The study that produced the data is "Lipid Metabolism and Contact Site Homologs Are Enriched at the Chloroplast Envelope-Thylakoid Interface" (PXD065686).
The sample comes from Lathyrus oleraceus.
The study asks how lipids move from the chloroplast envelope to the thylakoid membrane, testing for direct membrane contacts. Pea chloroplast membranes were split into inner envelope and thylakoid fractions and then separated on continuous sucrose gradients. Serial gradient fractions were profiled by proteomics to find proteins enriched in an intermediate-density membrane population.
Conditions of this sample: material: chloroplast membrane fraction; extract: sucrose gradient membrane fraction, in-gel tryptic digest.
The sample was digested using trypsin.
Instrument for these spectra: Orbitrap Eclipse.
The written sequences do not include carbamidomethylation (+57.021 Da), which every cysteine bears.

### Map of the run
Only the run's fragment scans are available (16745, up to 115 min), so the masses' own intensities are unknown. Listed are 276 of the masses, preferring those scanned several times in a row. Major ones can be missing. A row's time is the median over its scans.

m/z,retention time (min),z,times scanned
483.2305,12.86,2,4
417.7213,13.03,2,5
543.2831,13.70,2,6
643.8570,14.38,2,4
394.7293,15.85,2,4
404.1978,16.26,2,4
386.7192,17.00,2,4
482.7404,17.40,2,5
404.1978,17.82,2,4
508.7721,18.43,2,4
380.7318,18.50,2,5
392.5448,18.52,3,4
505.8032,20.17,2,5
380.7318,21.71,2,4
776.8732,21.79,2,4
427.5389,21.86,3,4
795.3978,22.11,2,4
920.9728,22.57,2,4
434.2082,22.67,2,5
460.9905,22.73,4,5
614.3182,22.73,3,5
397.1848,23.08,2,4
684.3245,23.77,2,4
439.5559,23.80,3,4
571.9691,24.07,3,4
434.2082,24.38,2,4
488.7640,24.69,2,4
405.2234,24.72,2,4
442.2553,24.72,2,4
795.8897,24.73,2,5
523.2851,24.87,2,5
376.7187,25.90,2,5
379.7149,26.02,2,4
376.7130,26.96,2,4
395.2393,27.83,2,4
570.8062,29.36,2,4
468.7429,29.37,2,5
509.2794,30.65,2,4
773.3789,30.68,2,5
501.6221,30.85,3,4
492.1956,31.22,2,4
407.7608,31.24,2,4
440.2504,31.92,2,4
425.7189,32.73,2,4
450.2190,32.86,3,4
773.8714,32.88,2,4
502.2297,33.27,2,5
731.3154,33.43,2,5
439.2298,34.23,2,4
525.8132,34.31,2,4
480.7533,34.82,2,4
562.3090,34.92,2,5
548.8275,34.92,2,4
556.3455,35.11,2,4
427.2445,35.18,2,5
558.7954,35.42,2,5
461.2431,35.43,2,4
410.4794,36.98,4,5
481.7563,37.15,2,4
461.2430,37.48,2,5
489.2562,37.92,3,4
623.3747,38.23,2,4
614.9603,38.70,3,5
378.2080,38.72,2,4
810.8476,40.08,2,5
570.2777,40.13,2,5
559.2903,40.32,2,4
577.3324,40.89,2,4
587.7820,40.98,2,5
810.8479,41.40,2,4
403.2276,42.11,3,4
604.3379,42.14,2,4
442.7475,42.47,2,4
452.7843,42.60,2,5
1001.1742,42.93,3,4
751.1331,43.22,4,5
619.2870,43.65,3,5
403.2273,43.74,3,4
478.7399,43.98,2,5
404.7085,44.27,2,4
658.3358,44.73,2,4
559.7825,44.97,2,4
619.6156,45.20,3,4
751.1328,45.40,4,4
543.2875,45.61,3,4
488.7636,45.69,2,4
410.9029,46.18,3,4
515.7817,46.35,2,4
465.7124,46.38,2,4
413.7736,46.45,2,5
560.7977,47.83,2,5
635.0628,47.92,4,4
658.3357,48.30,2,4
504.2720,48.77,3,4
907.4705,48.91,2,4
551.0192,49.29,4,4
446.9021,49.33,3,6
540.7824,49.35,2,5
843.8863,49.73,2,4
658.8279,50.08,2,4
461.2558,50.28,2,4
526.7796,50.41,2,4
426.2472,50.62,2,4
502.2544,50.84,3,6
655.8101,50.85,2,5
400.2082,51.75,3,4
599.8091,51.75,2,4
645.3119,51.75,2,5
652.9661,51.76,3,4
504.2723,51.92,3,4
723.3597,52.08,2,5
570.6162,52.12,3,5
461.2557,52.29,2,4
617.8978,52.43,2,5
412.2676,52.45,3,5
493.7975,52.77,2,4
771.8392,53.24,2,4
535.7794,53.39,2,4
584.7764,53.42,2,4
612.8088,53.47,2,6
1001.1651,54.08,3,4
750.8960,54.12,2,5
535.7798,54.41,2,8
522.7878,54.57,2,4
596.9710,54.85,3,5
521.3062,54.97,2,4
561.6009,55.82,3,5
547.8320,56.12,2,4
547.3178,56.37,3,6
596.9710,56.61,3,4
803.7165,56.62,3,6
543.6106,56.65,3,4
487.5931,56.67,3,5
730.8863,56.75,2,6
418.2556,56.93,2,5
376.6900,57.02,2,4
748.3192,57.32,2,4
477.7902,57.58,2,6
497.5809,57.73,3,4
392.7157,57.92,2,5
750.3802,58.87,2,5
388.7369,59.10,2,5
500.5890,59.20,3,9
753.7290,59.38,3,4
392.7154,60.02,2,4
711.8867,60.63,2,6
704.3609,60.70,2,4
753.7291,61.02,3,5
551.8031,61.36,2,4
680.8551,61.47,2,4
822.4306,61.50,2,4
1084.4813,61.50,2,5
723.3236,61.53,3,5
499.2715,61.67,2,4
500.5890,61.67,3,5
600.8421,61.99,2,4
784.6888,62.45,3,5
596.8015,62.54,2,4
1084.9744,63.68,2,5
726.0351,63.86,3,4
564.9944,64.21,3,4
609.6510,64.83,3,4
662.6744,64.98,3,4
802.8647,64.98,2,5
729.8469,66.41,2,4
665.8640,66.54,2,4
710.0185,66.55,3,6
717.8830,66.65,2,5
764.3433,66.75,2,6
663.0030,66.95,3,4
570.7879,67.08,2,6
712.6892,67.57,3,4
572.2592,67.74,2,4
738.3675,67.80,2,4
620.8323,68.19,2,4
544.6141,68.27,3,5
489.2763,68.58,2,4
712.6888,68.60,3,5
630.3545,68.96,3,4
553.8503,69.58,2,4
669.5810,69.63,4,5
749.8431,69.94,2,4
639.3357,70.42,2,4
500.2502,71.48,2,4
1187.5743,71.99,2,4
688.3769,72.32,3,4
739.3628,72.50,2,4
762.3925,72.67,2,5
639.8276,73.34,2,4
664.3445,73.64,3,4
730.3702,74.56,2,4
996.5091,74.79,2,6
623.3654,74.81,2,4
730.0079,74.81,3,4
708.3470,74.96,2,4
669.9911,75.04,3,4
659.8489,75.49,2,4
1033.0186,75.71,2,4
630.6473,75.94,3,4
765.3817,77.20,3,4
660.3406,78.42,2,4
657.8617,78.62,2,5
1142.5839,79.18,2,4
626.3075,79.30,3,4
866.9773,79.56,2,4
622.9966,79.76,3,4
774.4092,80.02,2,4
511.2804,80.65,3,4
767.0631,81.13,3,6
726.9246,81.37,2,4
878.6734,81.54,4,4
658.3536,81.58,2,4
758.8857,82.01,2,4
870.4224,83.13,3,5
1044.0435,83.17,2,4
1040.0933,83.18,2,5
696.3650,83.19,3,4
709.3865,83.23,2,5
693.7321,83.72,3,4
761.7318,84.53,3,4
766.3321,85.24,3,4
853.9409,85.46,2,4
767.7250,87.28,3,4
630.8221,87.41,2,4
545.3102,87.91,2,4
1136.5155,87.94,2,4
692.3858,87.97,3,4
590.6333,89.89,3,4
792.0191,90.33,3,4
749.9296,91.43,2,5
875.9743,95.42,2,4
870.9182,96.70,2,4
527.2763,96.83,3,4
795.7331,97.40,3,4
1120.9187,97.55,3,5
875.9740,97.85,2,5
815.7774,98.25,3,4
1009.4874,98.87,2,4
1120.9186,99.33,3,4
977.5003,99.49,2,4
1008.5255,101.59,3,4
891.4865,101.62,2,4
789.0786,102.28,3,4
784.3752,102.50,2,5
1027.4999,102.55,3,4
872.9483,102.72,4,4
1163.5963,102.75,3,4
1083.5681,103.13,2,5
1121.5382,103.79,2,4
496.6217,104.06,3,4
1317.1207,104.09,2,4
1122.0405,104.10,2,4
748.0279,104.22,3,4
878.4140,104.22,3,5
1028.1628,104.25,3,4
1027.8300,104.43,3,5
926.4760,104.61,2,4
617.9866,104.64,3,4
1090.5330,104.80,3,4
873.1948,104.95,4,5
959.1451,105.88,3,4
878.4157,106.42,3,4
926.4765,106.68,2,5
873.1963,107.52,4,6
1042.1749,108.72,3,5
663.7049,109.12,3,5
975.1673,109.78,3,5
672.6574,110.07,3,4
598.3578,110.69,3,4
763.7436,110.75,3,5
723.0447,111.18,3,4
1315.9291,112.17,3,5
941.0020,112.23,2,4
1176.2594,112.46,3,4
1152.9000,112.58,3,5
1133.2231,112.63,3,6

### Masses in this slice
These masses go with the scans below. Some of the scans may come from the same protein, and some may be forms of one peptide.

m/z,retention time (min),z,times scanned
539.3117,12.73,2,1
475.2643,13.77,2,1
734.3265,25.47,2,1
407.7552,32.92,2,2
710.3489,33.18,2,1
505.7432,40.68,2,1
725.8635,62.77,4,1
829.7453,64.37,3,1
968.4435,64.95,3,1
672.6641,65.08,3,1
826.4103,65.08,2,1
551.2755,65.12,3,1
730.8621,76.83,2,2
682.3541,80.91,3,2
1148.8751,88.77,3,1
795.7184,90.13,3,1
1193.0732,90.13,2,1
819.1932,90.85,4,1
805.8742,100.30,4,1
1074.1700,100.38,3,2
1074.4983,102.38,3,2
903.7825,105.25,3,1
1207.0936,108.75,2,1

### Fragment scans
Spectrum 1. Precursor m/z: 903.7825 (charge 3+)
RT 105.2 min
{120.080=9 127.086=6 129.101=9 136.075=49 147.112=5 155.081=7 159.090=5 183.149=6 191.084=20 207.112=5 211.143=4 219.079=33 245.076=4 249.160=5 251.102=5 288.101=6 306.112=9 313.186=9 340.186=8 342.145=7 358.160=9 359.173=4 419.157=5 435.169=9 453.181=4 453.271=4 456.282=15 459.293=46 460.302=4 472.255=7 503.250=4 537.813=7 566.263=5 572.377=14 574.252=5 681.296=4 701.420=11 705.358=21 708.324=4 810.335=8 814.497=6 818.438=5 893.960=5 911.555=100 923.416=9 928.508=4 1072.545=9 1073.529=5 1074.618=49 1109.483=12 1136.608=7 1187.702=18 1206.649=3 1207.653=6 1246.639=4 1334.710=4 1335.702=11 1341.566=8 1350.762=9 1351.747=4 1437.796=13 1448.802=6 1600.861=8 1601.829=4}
Top candidate: M(ox)ASFIDEIN(deam)AYSYLYPLELPSKK
Reliability: good
Labelled peaks:
m/z 147.112: y1
m/z 459.293: y4
m/z 572.377: y5
m/z 701.420: y6
m/z 814.497: y7
m/z 911.555: y8
m/z 456.282: y8++
m/z 1074.618: y9
m/z 537.813: y9++
m/z 1187.702: y10
m/z 1350.762: y11
m/z 1437.796: y12
m/z 1600.861: y13
m/z 893.960: y15++
m/z 1072.545: y18++
m/z 219.079: b2
m/z 306.112: b3
m/z 453.181: b4
m/z 566.263: b5
m/z 681.296: b6
m/z 810.335: b7
m/z 923.416: b8
m/z 1109.483: b10
m/z 129.101: y1-H2O
m/z 155.081: b2-CH4SO
m/z 288.101: b3-H2O
m/z 435.169: b4-H2O
m/z 1341.566: b12-H2O
m/z 191.084: a2
m/z 183.149: internal PL-CO
m/z 211.143: internal PL
m/z 245.076: internal DE
m/z 251.102: internal YS
m/z 313.186: internal PSK
m/z 340.186: internal PLE
m/z 358.160: internal IDE
m/z 453.271: internal PLEL
m/z 503.250: internal YPLE
m/z 120.080: Imm-F
m/z 136.075: Imm-Y

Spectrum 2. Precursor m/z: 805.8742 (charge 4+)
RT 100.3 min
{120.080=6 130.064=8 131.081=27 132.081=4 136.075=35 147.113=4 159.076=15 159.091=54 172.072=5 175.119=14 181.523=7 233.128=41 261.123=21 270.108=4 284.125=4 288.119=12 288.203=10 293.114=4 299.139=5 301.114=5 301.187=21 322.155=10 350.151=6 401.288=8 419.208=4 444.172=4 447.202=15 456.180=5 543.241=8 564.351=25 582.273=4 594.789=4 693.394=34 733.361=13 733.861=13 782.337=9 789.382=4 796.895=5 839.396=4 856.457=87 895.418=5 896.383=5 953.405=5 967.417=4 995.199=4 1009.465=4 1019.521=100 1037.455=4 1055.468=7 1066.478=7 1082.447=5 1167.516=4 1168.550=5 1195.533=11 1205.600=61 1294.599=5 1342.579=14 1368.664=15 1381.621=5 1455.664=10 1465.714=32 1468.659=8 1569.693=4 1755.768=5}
Top candidate: SAESSVLDAHTDEINGEPYWYYEYLIR
Reliability: firm
Labelled peaks:
m/z 175.119: y1
m/z 288.203: y2
m/z 401.288: y3
m/z 564.351: y4
m/z 693.394: y5
m/z 856.457: y6
m/z 1019.521: y7
m/z 1205.600: y8
m/z 1368.664: y9
m/z 1465.714: y10
m/z 733.361: y10++
m/z 159.076: b2
m/z 288.119: b3
m/z 1342.579: b13
m/z 1455.664: b14
m/z 1569.693: b15
m/z 1755.768: b17
m/z 594.789: y8-NH3++
m/z 270.108: b3-H2O
m/z 444.172: b5-H2O
m/z 543.241: b6-H2O
m/z 1195.533: b12-H2O
m/z 131.081: a2
m/z 172.072: internal NG
m/z 233.128: internal PY-CO
m/z 261.123: internal PY
m/z 284.125: internal GEP
m/z 293.114: internal YE
m/z 301.114: internal NGE
m/z 322.155: internal YW-CO
m/z 350.151: internal YW
m/z 447.202: internal PYW
m/z 456.180: internal YYE
m/z 136.075: Imm-Y
m/z 159.091: Imm-W
m/z 733.861: y10++ isotope

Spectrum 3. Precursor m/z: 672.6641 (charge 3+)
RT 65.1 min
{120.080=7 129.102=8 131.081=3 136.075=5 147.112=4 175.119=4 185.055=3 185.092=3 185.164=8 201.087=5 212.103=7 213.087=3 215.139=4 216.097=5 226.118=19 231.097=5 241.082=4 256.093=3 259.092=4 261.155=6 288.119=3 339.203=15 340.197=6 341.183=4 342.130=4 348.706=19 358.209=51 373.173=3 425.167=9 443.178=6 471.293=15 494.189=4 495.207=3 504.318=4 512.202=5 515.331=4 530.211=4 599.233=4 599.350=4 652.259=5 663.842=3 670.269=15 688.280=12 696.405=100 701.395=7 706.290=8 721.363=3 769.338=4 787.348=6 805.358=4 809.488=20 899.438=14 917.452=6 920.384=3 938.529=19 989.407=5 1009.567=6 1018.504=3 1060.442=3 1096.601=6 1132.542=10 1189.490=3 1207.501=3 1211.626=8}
Top candidate: EETTSSAVDSAELPQLPNK
Reliability: firm
Labelled peaks:
m/z 147.112: y1
m/z 261.155: y2
m/z 131.081: y2++
m/z 358.209: y3
m/z 471.293: y4
m/z 599.350: y5
m/z 696.405: y6
m/z 348.706: y6++
m/z 809.488: y7
m/z 938.529: y8
m/z 1009.567: y9
m/z 1096.601: y10
m/z 1211.626: y11
m/z 259.092: b2
m/z 706.290: b7
m/z 805.358: b8
m/z 920.384: b9
m/z 1207.501: b12
m/z 129.102: y1-H2O
m/z 340.197: y3-H2O
m/z 341.183: y3-NH3
m/z 241.082: b2-H2O
m/z 342.130: b3-H2O
m/z 443.178: b4-H2O
m/z 530.211: b5-H2O
m/z 688.280: b7-H2O
m/z 787.348: b8-H2O
m/z 989.407: b10-H2O
m/z 1060.442: b11-H2O
m/z 1189.490: b12-H2O
m/z 231.097: a2
m/z 201.087: internal AE
m/z 212.103: internal PN
m/z 226.118: internal PQ
m/z 288.119: internal SAE
m/z 339.203: internal LPQ
m/z 373.173: internal SAVD

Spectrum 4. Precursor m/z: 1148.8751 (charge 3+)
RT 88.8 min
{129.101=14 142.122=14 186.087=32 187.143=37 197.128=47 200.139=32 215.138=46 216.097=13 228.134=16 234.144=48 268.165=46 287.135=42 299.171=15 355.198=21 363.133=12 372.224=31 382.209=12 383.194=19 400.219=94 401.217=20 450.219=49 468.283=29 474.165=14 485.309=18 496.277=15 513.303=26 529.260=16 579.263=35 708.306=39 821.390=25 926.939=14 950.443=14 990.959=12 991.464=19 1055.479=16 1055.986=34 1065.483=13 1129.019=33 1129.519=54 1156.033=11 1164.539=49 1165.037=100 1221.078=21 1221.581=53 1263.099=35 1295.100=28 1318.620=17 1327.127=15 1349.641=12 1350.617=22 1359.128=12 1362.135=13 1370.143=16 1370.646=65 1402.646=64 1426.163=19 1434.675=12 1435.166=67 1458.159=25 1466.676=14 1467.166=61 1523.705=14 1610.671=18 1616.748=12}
Top candidate: ITANIESQM(ox)IAFEEFNELNRQEIEESESK
Reliability: firm
Labelled peaks:
m/z 234.144: y2
m/z 450.219: y4
m/z 579.263: y5
m/z 708.306: y6
m/z 821.390: y7
m/z 990.959: y16++
m/z 1055.479: y17++
m/z 1129.019: y18++
m/z 1164.539: y19++
m/z 1221.078: y20++
m/z 1466.676: y24++
m/z 215.138: b2
m/z 400.219: b4
m/z 513.303: b5
m/z 129.101: y1-H2O
m/z 1156.033: y19-NH3++
m/z 1458.159: y24-NH3++
m/z 197.128: b2-H2O
m/z 268.165: b3-H2O
m/z 382.209: b4-H2O
m/z 383.194: b4-NH3
m/z 496.277: b5-NH3
m/z 187.143: a2
m/z 372.224: a4
m/z 485.309: a5
m/z 186.087: internal AN
m/z 200.139: internal NI-CO
m/z 216.097: internal SQ
m/z 228.134: internal NI
m/z 287.135: internal TAN
m/z 299.171: internal ANI
m/z 363.133: internal SQM(ox)
m/z 991.464: y16++ isotope
m/z 1055.986: y17++ isotope
m/z 1129.519: y18++ isotope
m/z 1165.037: y19++ isotope
m/z 1221.581: y20++ isotope

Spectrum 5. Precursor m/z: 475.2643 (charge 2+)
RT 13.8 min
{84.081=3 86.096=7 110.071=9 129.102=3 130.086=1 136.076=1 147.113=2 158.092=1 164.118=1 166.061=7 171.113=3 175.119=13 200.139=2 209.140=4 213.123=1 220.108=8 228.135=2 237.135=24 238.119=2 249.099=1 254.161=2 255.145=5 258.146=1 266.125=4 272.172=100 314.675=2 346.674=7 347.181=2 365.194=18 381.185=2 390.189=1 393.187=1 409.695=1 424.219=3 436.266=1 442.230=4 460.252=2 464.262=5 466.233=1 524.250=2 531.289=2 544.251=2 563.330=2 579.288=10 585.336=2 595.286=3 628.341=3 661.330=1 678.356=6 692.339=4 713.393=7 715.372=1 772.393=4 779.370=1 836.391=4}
Top candidate: VHQVVDPR
Reliability: firm
Labelled peaks:
m/z 175.119: y1
m/z 272.172: y2
m/z 585.336: y5
m/z 713.393: y6
m/z 237.135: b2
m/z 365.194: b3
m/z 464.262: b4
m/z 563.330: b5
m/z 678.356: b6
m/z 158.092: y1-NH3
m/z 254.161: y2-H2O
m/z 255.145: y2-NH3
m/z 347.181: b3-H2O
m/z 661.330: b6-NH3
m/z 209.140: a2
m/z 436.266: a4
m/z 200.139: internal QV-CO
m/z 228.135: internal QV
m/z 266.125: internal HQ
m/z 442.230: internal QVVD
m/z 110.071: Imm-H

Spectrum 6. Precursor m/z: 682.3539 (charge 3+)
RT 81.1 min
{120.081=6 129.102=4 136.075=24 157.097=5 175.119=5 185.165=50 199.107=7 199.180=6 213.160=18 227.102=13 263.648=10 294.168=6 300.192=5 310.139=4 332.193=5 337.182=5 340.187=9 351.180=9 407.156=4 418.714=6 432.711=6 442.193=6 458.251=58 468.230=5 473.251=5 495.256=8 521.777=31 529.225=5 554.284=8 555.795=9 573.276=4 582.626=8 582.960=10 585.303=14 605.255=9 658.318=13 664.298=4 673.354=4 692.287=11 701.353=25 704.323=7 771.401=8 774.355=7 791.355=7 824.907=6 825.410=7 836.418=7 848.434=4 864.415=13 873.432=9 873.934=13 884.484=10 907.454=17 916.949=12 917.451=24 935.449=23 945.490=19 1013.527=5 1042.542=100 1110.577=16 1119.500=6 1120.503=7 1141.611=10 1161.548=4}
Top candidate: LVSPTENYVPPFKDPWR
Reliability: firm
Labelled peaks:
m/z 175.119: y1
m/z 458.251: y3
m/z 573.276: y4
m/z 848.434: y6
m/z 945.490: y7
m/z 473.251: y7++
m/z 1042.542: y8
m/z 521.777: y8++
m/z 1141.611: y9
m/z 824.907: y13++
m/z 873.432: y14++
m/z 582.626: y14+++
m/z 916.949: y15++
m/z 213.160: b2
m/z 300.192: b3
m/z 701.353: y11-NH3++
m/z 185.165: a2
m/z 199.107: internal PT
m/z 407.156: internal ENY
m/z 442.193: internal PTEN
m/z 585.303: internal PPFKD
m/z 605.255: internal PTENY
m/z 704.323: internal PTENYV
m/z 120.081: Imm-F
m/z 136.075: Imm-Y
m/z 582.960: y14+++ isotope
m/z 825.410: y13++ isotope
m/z 873.934: y14++ isotope
m/z 917.451: y15++ isotope

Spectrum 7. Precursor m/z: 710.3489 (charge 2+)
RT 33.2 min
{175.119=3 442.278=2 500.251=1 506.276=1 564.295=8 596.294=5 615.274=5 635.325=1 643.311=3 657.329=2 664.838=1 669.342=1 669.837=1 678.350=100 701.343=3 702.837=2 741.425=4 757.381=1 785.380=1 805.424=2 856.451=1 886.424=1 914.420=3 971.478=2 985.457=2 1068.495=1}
Top candidate: IDRDDAVEAM(ox)LR
Reliability: firm
Labelled peaks:
m/z 175.119: y1
m/z 506.276: y4
m/z 805.424: y7
m/z 596.294: y10++
m/z 500.251: b4
m/z 615.274: b5
m/z 785.380: b7
m/z 914.420: b8
m/z 985.457: b9
m/z 442.278: y4-CH4SO
m/z 741.425: y7-CH4SO
m/z 856.451: y8-CH4SO
m/z 971.478: y9-CH4SO
m/z 564.295: y10-CH4SO++
m/z 1068.495: b10-CH4SO
m/z 757.381: a7
m/z 886.424: a8
m/z 678.350: precursor-CH4SO++
m/z 701.343: precursor-H2O++

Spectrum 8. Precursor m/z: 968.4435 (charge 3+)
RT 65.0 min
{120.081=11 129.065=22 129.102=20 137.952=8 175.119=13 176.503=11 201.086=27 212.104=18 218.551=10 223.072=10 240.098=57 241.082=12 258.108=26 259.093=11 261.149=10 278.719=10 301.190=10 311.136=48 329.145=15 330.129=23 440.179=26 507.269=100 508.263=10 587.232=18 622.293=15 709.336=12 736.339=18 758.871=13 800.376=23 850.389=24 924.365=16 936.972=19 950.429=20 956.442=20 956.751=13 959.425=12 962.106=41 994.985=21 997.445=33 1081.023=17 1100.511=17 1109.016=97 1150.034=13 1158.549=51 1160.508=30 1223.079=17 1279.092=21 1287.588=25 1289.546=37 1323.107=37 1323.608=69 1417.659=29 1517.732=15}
Top candidate: unknown

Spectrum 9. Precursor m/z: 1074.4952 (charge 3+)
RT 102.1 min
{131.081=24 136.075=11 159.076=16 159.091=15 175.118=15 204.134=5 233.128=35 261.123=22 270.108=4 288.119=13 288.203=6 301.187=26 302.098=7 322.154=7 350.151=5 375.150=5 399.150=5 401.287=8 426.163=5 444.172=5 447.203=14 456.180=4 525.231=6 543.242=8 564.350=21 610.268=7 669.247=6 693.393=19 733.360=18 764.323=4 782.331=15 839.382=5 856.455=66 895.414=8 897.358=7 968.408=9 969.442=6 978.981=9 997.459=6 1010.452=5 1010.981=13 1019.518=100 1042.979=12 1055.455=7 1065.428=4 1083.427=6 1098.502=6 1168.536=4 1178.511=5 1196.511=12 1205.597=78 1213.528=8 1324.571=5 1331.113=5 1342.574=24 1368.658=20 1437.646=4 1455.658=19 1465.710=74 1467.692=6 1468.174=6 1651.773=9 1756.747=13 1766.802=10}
Compared with scan 2, this peptide measures about 1.00 Da heavier. Shared peaks include scan 2's y4, y5, y6, y7, y8, y9, y10 and y10++. Shifted by that mass: that scan's b17 to 1756.747.
Top candidate: SAESSVLDAHTDEIN(deam)GEPYWYYEYLIR
Reliability: firm
Labelled peaks:
m/z 175.118: y1
m/z 288.203: y2
m/z 401.287: y3
m/z 564.350: y4
m/z 693.393: y5
m/z 856.455: y6
m/z 1019.518: y7
m/z 1205.597: y8
m/z 1368.658: y9
m/z 1465.710: y10
m/z 733.360: y10++
m/z 1651.773: y12
m/z 1766.802: y13
m/z 1331.113: y21++
m/z 159.076: b2
m/z 288.119: b3
m/z 375.150: b4
m/z 997.459: b10
m/z 1098.502: b11
m/z 1213.528: b12
m/z 1342.574: b13
m/z 1455.658: b14
m/z 1756.747: b17
m/z 270.108: b3-H2O
m/z 444.172: b5-H2O
m/z 543.242: b6-H2O
m/z 1324.571: b13-H2O
m/z 1437.646: b14-H2O
m/z 131.081: a2
m/z 233.128: internal PY-CO
m/z 261.123: internal PY
m/z 302.098: internal N(deam)GE
m/z 322.154: internal YW-CO
m/z 350.151: internal YW
m/z 399.150: internal N(deam)GEP
m/z 447.203: internal PYW
m/z 610.268: internal PYWY
m/z 136.075: Imm-Y
m/z 159.091: Imm-W

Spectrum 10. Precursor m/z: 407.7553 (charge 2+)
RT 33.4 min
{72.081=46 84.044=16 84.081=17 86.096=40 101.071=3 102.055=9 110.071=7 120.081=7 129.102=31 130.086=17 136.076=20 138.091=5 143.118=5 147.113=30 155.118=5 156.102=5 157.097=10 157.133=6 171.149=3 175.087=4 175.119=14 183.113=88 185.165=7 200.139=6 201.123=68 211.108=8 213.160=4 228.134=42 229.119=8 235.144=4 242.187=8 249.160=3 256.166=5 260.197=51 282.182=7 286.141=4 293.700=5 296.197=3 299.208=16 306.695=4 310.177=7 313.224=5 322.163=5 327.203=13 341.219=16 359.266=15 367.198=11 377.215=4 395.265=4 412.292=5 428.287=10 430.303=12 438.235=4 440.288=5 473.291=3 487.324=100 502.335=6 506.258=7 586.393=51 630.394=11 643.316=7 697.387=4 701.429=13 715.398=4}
Top candidate: EVVGAVLK
Reliability: firm
Labelled peaks:
m/z 147.113: y1
m/z 260.197: y2
m/z 359.266: y3
m/z 430.303: y4
m/z 487.324: y5
m/z 586.393: y6
m/z 293.700: y6++
m/z 229.119: b2
m/z 129.102: y1-H2O
m/z 130.086: y1-NH3
m/z 242.187: y2-H2O
m/z 412.292: y4-H2O
m/z 211.108: b2-H2O
m/z 310.177: b3-H2O
m/z 367.198: b4-H2O
m/z 438.235: b5-H2O
m/z 102.055: a1
m/z 201.123: a2
m/z 157.097: internal VG
m/z 185.165: internal VL-CO
m/z 213.160: internal VL
m/z 228.134: internal VGA
m/z 256.166: internal VVG
m/z 327.203: internal VVGA
m/z 341.219: internal GAVL
m/z 72.081: Imm-V
m/z 84.044: Imm-E-H2O
m/z 84.081: Imm-K-NH3
m/z 86.096: Imm-L/I

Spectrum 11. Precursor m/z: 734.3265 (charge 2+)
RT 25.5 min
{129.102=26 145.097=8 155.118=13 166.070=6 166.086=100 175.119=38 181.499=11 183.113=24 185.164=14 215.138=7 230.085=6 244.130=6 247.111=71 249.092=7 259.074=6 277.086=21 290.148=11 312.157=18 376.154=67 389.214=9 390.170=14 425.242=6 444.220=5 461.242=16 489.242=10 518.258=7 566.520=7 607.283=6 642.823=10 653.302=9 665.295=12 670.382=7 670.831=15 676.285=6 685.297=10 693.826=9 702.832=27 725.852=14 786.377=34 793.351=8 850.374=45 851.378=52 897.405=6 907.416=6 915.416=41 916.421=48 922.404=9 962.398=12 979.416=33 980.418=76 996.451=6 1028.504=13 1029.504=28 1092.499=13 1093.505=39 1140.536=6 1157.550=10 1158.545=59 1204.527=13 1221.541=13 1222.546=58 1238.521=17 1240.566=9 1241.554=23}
Top candidate: VM(ox)EIEGQM(ox)EVDR
Reliability: firm
Labelled peaks:
m/z 175.119: y1
m/z 290.148: y2
m/z 389.214: y3
m/z 518.258: y4
m/z 665.295: y5
m/z 793.351: y6
m/z 850.374: y7
m/z 979.416: y8
m/z 1092.499: y9
m/z 1221.541: y10
m/z 247.111: b2
m/z 376.154: b3
m/z 489.242: b4
m/z 786.377: y7-CH4SO
m/z 915.416: y8-CH4SO
m/z 962.398: y8-NH3
m/z 1028.504: y9-CH4SO
m/z 1157.550: y10-CH4SO
m/z 1204.527: y10-NH3
m/z 676.285: y11-NH3++
m/z 183.113: b2-CH4SO
m/z 312.157: b3-CH4SO
m/z 425.242: b4-CH4SO
m/z 461.242: a4
m/z 390.170: internal M(ox)EI

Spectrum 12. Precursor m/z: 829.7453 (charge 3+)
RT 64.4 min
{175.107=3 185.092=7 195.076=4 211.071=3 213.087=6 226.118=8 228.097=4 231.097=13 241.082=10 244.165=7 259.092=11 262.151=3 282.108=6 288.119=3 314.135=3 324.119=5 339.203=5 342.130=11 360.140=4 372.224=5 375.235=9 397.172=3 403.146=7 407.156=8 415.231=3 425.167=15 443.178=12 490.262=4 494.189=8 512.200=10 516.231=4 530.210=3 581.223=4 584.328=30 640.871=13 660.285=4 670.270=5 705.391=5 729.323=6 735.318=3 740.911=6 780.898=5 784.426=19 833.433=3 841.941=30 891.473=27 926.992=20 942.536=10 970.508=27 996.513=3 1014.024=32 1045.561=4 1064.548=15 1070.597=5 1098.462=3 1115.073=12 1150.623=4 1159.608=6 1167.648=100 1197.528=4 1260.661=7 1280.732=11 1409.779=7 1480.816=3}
Relative to scan 3, the neutral mass is about 471.24 Da heavier. Shared peaks include that scan's b2. Shifted by that mass, divided by the ion's charge: scan 3's y4 to 942.536 (y8 here), y5 to 1070.597 (y9 here), y6 to 1167.648 (y10 here), y6++ to 584.328 (y10++ here), y7 to 1280.732 (y11 here).
Top candidate: EETTSSAVDSAELPQLPNKDISR
Reliability: firm
Labelled peaks:
m/z 262.151: y2
m/z 375.235: y3
m/z 490.262: y4
m/z 415.231: y7++
m/z 942.536: y8
m/z 1070.597: y9
m/z 1167.648: y10
m/z 584.328: y10++
m/z 1280.732: y11
m/z 640.871: y11++
m/z 1409.779: y12
m/z 705.391: y12++
m/z 1480.816: y13
m/z 740.911: y13++
m/z 784.426: y14++
m/z 841.941: y15++
m/z 891.473: y16++
m/z 926.992: y17++
m/z 970.508: y18++
m/z 1014.024: y19++
m/z 1064.548: y20++
m/z 1115.073: y21++
m/z 259.092: b2
m/z 360.140: b3
m/z 1150.623: y10-NH3
m/z 833.433: y15-NH3++
m/z 241.082: b2-H2O
m/z 342.130: b3-H2O
m/z 443.178: b4-H2O
m/z 530.210: b5-H2O
m/z 231.097: a2
m/z 226.118: internal PQ
m/z 288.119: internal SAE
m/z 339.203: internal LPQ
m/z 403.146: internal DSAE

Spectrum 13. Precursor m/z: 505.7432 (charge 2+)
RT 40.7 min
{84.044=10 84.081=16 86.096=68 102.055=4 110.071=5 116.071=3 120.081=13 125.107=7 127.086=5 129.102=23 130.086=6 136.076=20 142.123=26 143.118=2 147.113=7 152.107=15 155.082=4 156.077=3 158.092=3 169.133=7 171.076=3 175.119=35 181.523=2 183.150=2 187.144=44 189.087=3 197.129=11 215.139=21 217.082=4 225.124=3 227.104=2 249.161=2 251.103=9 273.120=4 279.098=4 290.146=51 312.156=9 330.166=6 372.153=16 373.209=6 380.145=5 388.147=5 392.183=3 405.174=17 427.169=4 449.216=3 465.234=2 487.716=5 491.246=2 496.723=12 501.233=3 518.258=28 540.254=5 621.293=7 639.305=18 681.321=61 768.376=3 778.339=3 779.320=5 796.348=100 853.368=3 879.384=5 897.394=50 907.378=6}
Top candidate: LTDYLDDR
Reliability: firm
Labelled peaks:
m/z 175.119: y1
m/z 290.146: y2
m/z 405.174: y3
m/z 518.258: y4
m/z 681.321: y5
m/z 796.348: y6
m/z 897.394: y7
m/z 215.139: b2
m/z 330.166: b3
m/z 158.092: y1-NH3
m/z 273.120: y2-NH3
m/z 388.147: y3-NH3
m/z 501.233: y4-NH3
m/z 778.339: y6-H2O
m/z 779.320: y6-NH3
m/z 879.384: y7-H2O
m/z 197.129: b2-H2O
m/z 312.156: b3-H2O
m/z 187.144: a2
m/z 189.087: internal TD-CO
m/z 217.082: internal TD
m/z 251.103: internal DY-CO
m/z 279.098: internal DY
m/z 380.145: internal TDY
m/z 392.183: internal DYL
m/z 86.096: Imm-L/I
m/z 136.076: Imm-Y

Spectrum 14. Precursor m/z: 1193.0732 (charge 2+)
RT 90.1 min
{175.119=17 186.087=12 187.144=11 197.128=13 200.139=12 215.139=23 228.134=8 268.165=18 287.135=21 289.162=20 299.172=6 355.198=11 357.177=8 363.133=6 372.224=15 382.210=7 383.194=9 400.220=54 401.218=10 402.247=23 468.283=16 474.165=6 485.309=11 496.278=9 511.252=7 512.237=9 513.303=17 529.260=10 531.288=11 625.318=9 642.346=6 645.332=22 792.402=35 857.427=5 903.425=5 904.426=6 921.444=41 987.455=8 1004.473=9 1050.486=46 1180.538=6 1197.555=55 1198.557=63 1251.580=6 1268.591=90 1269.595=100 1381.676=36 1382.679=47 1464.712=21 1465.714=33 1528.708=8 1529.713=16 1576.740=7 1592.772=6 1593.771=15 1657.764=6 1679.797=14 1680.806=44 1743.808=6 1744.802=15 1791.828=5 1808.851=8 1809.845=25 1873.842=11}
Relative to scan 4, the neutral mass is about 1059.47 Da lighter. Recurring here: scan 4's b2, b4 and b5.
Top candidate: ITANIESQM(ox)IAFEEFNELNR
Reliability: firm
Labelled peaks:
m/z 175.119: y1
m/z 289.162: y2
m/z 402.247: y3
m/z 531.288: y4
m/z 645.332: y5
m/z 792.402: y6
m/z 921.444: y7
m/z 1050.486: y8
m/z 1197.555: y9
m/z 1268.591: y10
m/z 1381.676: y11
m/z 1528.708: y12
m/z 1743.808: y14
m/z 215.139: b2
m/z 400.220: b4
m/z 513.303: b5
m/z 642.346: b6
m/z 1004.473: b9
m/z 1464.712: b13
m/z 903.425: y7-H2O
m/z 1180.538: y9-NH3
m/z 1592.772: y13-CH4SO
m/z 1679.797: y14-CH4SO
m/z 1808.851: y15-CH4SO
m/z 197.128: b2-H2O
m/z 268.165: b3-H2O
m/z 382.210: b4-H2O
m/z 383.194: b4-NH3
m/z 496.278: b5-NH3
m/z 625.318: b6-NH3
m/z 987.455: b9-NH3
m/z 187.144: a2
m/z 372.224: a4
m/z 485.309: a5
m/z 186.087: internal AN
m/z 200.139: internal NI-CO
m/z 228.134: internal NI
m/z 287.135: internal TAN
m/z 299.172: internal ANI
m/z 357.177: internal NIE
m/z 363.133: internal SQM(ox)
m/z 904.426: y7-H2O isotope
m/z 1198.557: y9 isotope
m/z 1269.595: y10 isotope
m/z 1382.679: y11 isotope
m/z 1465.714: b13 isotope

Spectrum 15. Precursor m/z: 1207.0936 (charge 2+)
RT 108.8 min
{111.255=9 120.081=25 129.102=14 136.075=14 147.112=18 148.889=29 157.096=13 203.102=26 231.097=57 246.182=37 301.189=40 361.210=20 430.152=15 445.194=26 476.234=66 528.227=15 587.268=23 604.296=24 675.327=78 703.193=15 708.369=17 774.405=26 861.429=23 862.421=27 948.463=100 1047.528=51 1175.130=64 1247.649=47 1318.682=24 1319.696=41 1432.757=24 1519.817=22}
Top candidate: unknown

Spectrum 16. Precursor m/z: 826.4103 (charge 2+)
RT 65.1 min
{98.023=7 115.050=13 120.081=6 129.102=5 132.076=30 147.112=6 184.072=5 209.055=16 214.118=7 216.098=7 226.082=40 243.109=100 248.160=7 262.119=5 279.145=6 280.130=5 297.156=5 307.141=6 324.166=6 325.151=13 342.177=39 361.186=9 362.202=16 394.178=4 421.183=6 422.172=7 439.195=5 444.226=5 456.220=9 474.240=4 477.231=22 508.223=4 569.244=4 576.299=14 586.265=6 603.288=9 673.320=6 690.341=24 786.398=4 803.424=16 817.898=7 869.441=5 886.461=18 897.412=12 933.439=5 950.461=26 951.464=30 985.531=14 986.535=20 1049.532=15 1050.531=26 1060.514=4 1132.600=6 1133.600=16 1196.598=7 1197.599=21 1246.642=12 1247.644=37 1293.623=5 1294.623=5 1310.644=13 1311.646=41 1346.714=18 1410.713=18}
Top candidate: NQVNFVM(ox)LNVDNTK
Reliability: firm
Labelled peaks:
m/z 147.112: y1
m/z 248.160: y2
m/z 362.202: y3
m/z 477.231: y4
m/z 576.299: y5
m/z 690.341: y6
m/z 803.424: y7
m/z 950.461: y8
m/z 1049.532: y9
m/z 1196.598: y10
m/z 1310.644: y11
m/z 243.109: b2
m/z 342.177: b3
m/z 456.220: b4
m/z 603.288: b5
m/z 129.102: y1-H2O
m/z 673.320: y6-NH3
m/z 786.398: y7-NH3
m/z 886.461: y8-CH4SO
m/z 933.439: y8-NH3
m/z 985.531: y9-CH4SO
m/z 1132.600: y10-CH4SO
m/z 1246.642: y11-CH4SO
m/z 1293.623: y11-NH3
m/z 226.082: b2-NH3
m/z 324.166: b3-H2O
m/z 325.151: b3-NH3
m/z 439.195: b4-NH3
m/z 586.265: b5-NH3
m/z 817.898: precursor-NH3++
m/z 214.118: internal VN
m/z 216.098: internal NT
m/z 262.119: internal NF
m/z 361.186: internal VNF
m/z 394.178: internal FVM(ox)
m/z 474.240: internal VM(ox)LN
m/z 508.223: internal NFVM(ox)
m/z 120.081: Imm-F
m/z 951.464: y8 isotope
m/z 1294.623: y11-NH3 isotope

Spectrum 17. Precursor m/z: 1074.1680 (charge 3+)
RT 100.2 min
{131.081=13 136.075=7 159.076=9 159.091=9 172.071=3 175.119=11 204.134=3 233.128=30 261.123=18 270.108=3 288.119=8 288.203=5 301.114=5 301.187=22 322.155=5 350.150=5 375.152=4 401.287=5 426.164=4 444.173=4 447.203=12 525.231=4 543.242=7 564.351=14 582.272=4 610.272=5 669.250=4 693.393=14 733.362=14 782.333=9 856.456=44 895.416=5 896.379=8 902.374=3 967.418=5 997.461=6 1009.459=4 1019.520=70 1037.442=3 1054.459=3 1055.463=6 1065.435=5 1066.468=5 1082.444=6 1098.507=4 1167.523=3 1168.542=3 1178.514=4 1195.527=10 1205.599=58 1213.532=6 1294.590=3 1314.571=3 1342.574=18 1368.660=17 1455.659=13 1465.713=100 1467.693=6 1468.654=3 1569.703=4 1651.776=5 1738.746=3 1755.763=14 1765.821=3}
The same neutral mass as scan 2, at another charge and at about the same time. The peaks in common include scan 2's y4, y5, y6, y7, y8, y9, y10 and y10++.
Top candidate: SAESSVLDAHTDEINGEPYWYYEYLIR
Reliability: firm
Labelled peaks:
m/z 175.119: y1
m/z 288.203: y2
m/z 401.287: y3
m/z 564.351: y4
m/z 693.393: y5
m/z 856.456: y6
m/z 1019.520: y7
m/z 1205.599: y8
m/z 1368.660: y9
m/z 1465.713: y10
m/z 733.362: y10++
m/z 1651.776: y12
m/z 1765.821: y13
m/z 159.076: b2
m/z 288.119: b3
m/z 375.152: b4
m/z 997.461: b10
m/z 1098.507: b11
m/z 1213.532: b12
m/z 1342.574: b13
m/z 1455.659: b14
m/z 1569.703: b15
m/z 1755.763: b17
m/z 270.108: b3-H2O
m/z 444.173: b5-H2O
m/z 543.242: b6-H2O
m/z 1195.527: b12-H2O
m/z 1738.746: b17-NH3
m/z 131.081: a2
m/z 172.071: internal NG
m/z 233.128: internal PY-CO
m/z 261.123: internal PY
m/z 301.114: internal NGE
m/z 322.155: internal YW-CO
m/z 350.150: internal YW
m/z 447.203: internal PYW
m/z 902.374: internal PYWYYE
m/z 136.075: Imm-Y
m/z 159.091: Imm-W

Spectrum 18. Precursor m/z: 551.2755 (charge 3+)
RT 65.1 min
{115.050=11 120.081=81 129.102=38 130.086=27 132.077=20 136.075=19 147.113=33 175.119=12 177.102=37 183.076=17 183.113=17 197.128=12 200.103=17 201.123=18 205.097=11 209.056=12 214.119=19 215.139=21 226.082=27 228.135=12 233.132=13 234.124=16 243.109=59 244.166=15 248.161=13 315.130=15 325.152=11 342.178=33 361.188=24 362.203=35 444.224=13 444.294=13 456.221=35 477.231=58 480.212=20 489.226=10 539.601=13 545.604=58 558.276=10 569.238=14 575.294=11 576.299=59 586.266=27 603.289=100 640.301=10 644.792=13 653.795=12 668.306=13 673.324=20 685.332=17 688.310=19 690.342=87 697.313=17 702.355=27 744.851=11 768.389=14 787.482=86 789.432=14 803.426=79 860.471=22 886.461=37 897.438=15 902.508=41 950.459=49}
The same neutral mass as scan 16, at another charge and at about the same time. The peaks in common include scan 16's y1, y2, y3, y4, y5, y6, y7 and y8.
Top candidate: NQVNFVM(ox)LNVDNTK
Reliability: firm
Labelled peaks:
m/z 147.113: y1
m/z 248.161: y2
m/z 362.203: y3
m/z 477.231: y4
m/z 576.299: y5
m/z 690.342: y6
m/z 803.426: y7
m/z 950.459: y8
m/z 243.109: b2
m/z 342.178: b3
m/z 456.221: b4
m/z 603.289: b5
m/z 702.355: b6
m/z 129.102: y1-H2O
m/z 130.086: y1-NH3
m/z 886.461: y8-CH4SO
m/z 226.082: b2-NH3
m/z 325.152: b3-NH3
m/z 586.266: b5-NH3
m/z 685.332: b6-NH3
m/z 575.294: a5
m/z 545.604: precursor-NH3+++
m/z 214.119: internal VN
m/z 228.135: internal QV
m/z 361.188: internal VNF
m/z 120.081: Imm-F

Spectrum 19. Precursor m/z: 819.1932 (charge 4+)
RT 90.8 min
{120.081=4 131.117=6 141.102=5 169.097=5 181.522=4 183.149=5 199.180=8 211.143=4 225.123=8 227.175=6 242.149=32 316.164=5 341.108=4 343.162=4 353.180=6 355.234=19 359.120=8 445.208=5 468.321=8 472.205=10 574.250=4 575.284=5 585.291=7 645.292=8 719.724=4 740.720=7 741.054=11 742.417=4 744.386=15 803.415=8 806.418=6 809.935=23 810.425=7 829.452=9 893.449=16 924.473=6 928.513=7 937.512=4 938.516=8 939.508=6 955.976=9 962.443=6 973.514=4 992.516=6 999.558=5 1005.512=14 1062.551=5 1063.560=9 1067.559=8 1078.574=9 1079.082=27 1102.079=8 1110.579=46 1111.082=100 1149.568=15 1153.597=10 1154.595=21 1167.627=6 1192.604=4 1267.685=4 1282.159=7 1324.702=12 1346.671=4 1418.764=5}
Top candidate: LQIILENDIPIVSNQVQHSLVDM(ox)RPQQK isolated at M+2
Reliability: good
Labelled peaks:
m/z 803.415: y6
m/z 955.976: y16++
m/z 1005.512: y17++
m/z 1110.579: y19++
m/z 740.720: y19+++
m/z 242.149: b2
m/z 355.234: b3
m/z 468.321: b4
m/z 939.508: b8
m/z 973.514: y17-CH4SO++
m/z 1078.574: y19-CH4SO++
m/z 225.123: b2-NH3
m/z 341.108: internal END-H2O
m/z 343.162: internal NDI
m/z 359.120: internal END
m/z 472.205: internal LEND
m/z 741.054: y19+++ isotope
m/z 1079.082: y19-CH4SO++ isotope
m/z 1111.082: y19++ isotope

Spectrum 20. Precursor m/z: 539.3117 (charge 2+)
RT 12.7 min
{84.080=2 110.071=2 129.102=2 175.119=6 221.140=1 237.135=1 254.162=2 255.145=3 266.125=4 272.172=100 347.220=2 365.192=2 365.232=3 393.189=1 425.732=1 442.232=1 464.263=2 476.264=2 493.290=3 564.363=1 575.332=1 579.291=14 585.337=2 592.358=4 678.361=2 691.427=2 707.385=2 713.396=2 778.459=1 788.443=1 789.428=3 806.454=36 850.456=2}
Compared with scan 5, the neutral mass is about 128.09 Da heavier. Shared peaks include that scan's y1, y2, y5 and y6. Shifted by that mass: that scan's b2 to 365.232 (b3 here), b3 to 493.290 (b4 here), b4 to 592.358 (b5 here), b5 to 691.427 (b6 here), b6 to 806.454 (b7 here).
Top candidate: KVHQVVDPR
Reliability: firm
Labelled peaks:
m/z 175.119: y1
m/z 272.172: y2
m/z 585.337: y5
m/z 713.396: y6
m/z 850.456: y7
m/z 425.732: y7++
m/z 365.232: b3
m/z 493.290: b4
m/z 592.358: b5
m/z 691.427: b6
m/z 806.454: b7
m/z 254.162: y2-H2O
m/z 255.145: y2-NH3
m/z 347.220: b3-H2O
m/z 476.264: b4-NH3
m/z 575.332: b5-NH3
m/z 788.443: b7-H2O
m/z 789.428: b7-NH3
m/z 564.363: a5
m/z 778.459: a7
m/z 237.135: internal VH
m/z 266.125: internal HQ
m/z 365.192: internal VHQ
m/z 442.232: internal QVVD
m/z 464.263: internal VHQV
m/z 84.080: Imm-K-NH3
m/z 110.071: Imm-H

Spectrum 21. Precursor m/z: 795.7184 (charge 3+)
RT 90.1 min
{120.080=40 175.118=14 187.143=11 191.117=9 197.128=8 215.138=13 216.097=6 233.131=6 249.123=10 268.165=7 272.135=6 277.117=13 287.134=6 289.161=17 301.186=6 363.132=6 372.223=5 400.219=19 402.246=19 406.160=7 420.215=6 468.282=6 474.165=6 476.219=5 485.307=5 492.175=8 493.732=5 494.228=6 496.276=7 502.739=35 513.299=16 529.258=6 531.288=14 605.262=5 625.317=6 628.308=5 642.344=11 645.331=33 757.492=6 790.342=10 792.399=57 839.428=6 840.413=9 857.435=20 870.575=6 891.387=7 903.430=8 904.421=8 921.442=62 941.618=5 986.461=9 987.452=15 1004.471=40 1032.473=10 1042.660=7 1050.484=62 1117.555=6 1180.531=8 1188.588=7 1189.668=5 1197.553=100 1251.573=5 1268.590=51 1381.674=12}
Same neutral mass as scan 14, in a different charge state and at about the same time. Shared peaks include that scan's y4, y5, y6, y7, y8, y9, y10 and y11.
Top candidate: ITANIESQM(ox)IAFEEFNELNR
Reliability: firm
Labelled peaks:
m/z 175.118: y1
m/z 289.161: y2
m/z 402.246: y3
m/z 531.288: y4
m/z 645.331: y5
m/z 792.399: y6
m/z 921.442: y7
m/z 1050.484: y8
m/z 1197.553: y9
m/z 1268.590: y10
m/z 1381.674: y11
m/z 215.138: b2
m/z 400.219: b4
m/z 513.299: b5
m/z 642.344: b6
m/z 857.435: b8
m/z 1004.471: b9
m/z 1117.555: b10
m/z 1188.588: b11
m/z 272.135: y2-NH3
m/z 628.308: y5-NH3
m/z 903.430: y7-H2O
m/z 904.421: y7-NH3
m/z 1032.473: y8-H2O
m/z 1180.531: y9-NH3
m/z 1251.573: y10-NH3
m/z 197.128: b2-H2O
m/z 268.165: b3-H2O
m/z 496.276: b5-NH3
m/z 625.317: b6-NH3
m/z 839.428: b8-H2O
m/z 840.413: b8-NH3
m/z 986.461: b9-H2O
m/z 987.452: b9-NH3
m/z 187.143: a2
m/z 372.223: a4
m/z 485.307: a5
m/z 216.097: internal SQ
m/z 249.123: internal FE-CO
m/z 277.117: internal FE
m/z 287.134: internal TAN
m/z 363.132: internal SQM(ox)
m/z 406.160: internal FEE
m/z 476.219: internal SQM(ox)I
m/z 492.175: internal ESQM(ox)
m/z 120.080: Imm-F

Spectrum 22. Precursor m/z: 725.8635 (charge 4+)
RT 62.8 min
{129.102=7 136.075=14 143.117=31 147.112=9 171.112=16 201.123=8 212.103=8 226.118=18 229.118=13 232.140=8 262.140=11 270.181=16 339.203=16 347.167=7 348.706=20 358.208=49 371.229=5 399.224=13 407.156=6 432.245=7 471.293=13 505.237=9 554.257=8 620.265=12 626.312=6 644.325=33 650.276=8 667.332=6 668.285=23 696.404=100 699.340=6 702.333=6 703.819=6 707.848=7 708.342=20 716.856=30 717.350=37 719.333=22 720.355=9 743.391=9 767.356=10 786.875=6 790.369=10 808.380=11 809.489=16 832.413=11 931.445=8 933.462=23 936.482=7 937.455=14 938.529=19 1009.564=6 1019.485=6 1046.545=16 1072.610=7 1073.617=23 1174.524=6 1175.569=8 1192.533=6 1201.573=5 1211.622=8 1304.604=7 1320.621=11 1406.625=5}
Against scan 3, this peptide measures about 884.45 Da heavier. Shared peaks include scan 3's y3, y4, y6, y6++, y7, y8, y9 and y11.
Top candidate: AVVEPSSSKEETTSSAVDSAELPQLPNK
Reliability: good
Labelled peaks:
m/z 147.112: y1
m/z 358.208: y3
m/z 471.293: y4
m/z 696.404: y6
m/z 348.706: y6++
m/z 809.489: y7
m/z 938.529: y8
m/z 1009.564: y9
m/z 1211.622: y11
m/z 171.112: b2
m/z 270.181: b3
m/z 399.224: b4
m/z 129.102: y1-H2O
m/z 786.875: b16-H2O++
m/z 143.117: a2
m/z 371.229: a4
m/z 201.123: internal VE-CO
m/z 212.103: internal PN
m/z 226.118: internal PQ
m/z 229.118: internal VE
m/z 339.203: internal LPQ
Probable co-eluting peptide: GGYEITIVDASDGR (2+, m/z 726.85): y2 232.140, y3 347.167, b4 407.156, y5 505.237, y6 620.265, y7 719.333, y8 832.413, y9 933.462, y10 1046.545

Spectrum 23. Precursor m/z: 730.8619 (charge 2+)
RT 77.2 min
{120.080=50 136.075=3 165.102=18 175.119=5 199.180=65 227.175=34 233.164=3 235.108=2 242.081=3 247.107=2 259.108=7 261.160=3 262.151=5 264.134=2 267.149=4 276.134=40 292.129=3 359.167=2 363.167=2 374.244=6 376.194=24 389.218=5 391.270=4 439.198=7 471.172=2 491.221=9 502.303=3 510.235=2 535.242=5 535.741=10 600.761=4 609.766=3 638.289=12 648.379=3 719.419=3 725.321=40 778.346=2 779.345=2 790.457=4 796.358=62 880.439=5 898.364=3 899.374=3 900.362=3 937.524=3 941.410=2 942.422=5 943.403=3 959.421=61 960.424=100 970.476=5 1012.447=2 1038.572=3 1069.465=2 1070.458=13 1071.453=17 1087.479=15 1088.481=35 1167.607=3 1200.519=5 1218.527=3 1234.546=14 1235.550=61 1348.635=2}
Top candidate: unidentified

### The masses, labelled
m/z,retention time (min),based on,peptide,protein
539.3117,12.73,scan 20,KVHQVVDPR,"Thioredoxin-like protein HCF164, chloroplastic (A0A9D4YHQ4)"
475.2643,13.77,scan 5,VHQVVDPR,"Thioredoxin-like protein HCF164, chloroplastic (A0A9D4YHQ4)"
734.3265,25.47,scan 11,VM(ox)EIEGQM(ox)EVDR,Transmembrane protein (A0A9D4VZ21)
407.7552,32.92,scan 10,EVVGAVLK,Uncharacterized protein (A0A9D5AUG2)
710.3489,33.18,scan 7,IDRDDAVEAM(ox)LR,NADP-dependent oxidoreductase domain-containing protein (A0A9D4X0A7)
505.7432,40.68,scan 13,LTDYLDDR,Transmembrane protein (A0A9D4VZ21)
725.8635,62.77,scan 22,AVVEPSSSKEETTSSAVDSAELPQLPNK,"Thioredoxin-like protein HCF164, chloroplastic (A0A9D4YHQ4)"
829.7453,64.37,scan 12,EETTSSAVDSAELPQLPNKDISR,"Thioredoxin-like protein HCF164, chloroplastic (A0A9D4YHQ4)"
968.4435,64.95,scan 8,unknown,-
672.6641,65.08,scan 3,EETTSSAVDSAELPQLPNK,"Thioredoxin-like protein HCF164, chloroplastic (A0A9D4YHQ4)"
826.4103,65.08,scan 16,NQVNFVM(ox)LNVDNTK,"Thioredoxin-like protein HCF164, chloroplastic (A0A9D4YHQ4)"
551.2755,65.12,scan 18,NQVNFVM(ox)LNVDNTK,"Thioredoxin-like protein HCF164, chloroplastic (A0A9D4YHQ4)"
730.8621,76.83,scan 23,unknown,-
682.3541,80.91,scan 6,LVSPTENYVPPFKDPWR,PsbP domain-containing protein 5 (A0A9D5AFB2)
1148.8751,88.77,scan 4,ITANIESQM(ox)IAFEEFNELNRQEIEESESK,Transmembrane protein (A0A9D4VZ21)
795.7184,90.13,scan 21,ITANIESQM(ox)IAFEEFNELNR,Transmembrane protein (A0A9D4VZ21)
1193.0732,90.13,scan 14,ITANIESQM(ox)IAFEEFNELNR,Transmembrane protein (A0A9D4VZ21)
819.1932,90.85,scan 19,LQIILENDIPIVSNQVQHSLVDM(ox)RPQQK isolated at M+2,NADP-dependent oxidoreductase domain-containing protein (A0A9D4X0A7)
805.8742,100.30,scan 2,SAESSVLDAHTDEINGEPYWYYEYLIR,PsbP domain-containing protein 5 (A0A9D5AFB2)
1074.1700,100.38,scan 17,SAESSVLDAHTDEINGEPYWYYEYLIR,PsbP domain-containing protein 5 (A0A9D5AFB2)
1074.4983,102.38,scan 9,SAESSVLDAHTDEIN(deam)GEPYWYYEYLIR,PsbP domain-containing protein 5 (A0A9D5AFB2)
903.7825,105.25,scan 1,M(ox)ASFIDEIN(deam)AYSYLYPLELPSKK,PsbP domain-containing protein 5 (A0A9D5AFB2)
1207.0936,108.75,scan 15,unknown,-

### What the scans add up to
- Scans 1, 2, 6, 9 and 17: 3 peptides of PsbP domain-containing protein 5 (KIW84_050957, A0A9D5AFB2). These scans cover residues 267-289, 374-400 and 455-471 of its 473 residues.
- Scans 3, 5, 12, 16, 18, 20 and 22: 6 peptides of Thioredoxin-like protein HCF164, chloroplastic (KIW84_024809, A0A9D4YHQ4). These scans cover residues 64-95, 168-181 and 249-257 of its 260 residues.
- Scans 4, 11, 13, 14 and 21: 4 peptides of Transmembrane protein (KIW84_076746, A0A9D4VZ21). These scans cover residues 86-93 and 126-166 of its 268 residues.
- Scans 7 and 19: 2 peptides of NADP-dependent oxidoreductase domain-containing protein (KIW84_057180, A0A9D4X0A7). These scans cover residues 81-92 and 211-238 of its 390 residues.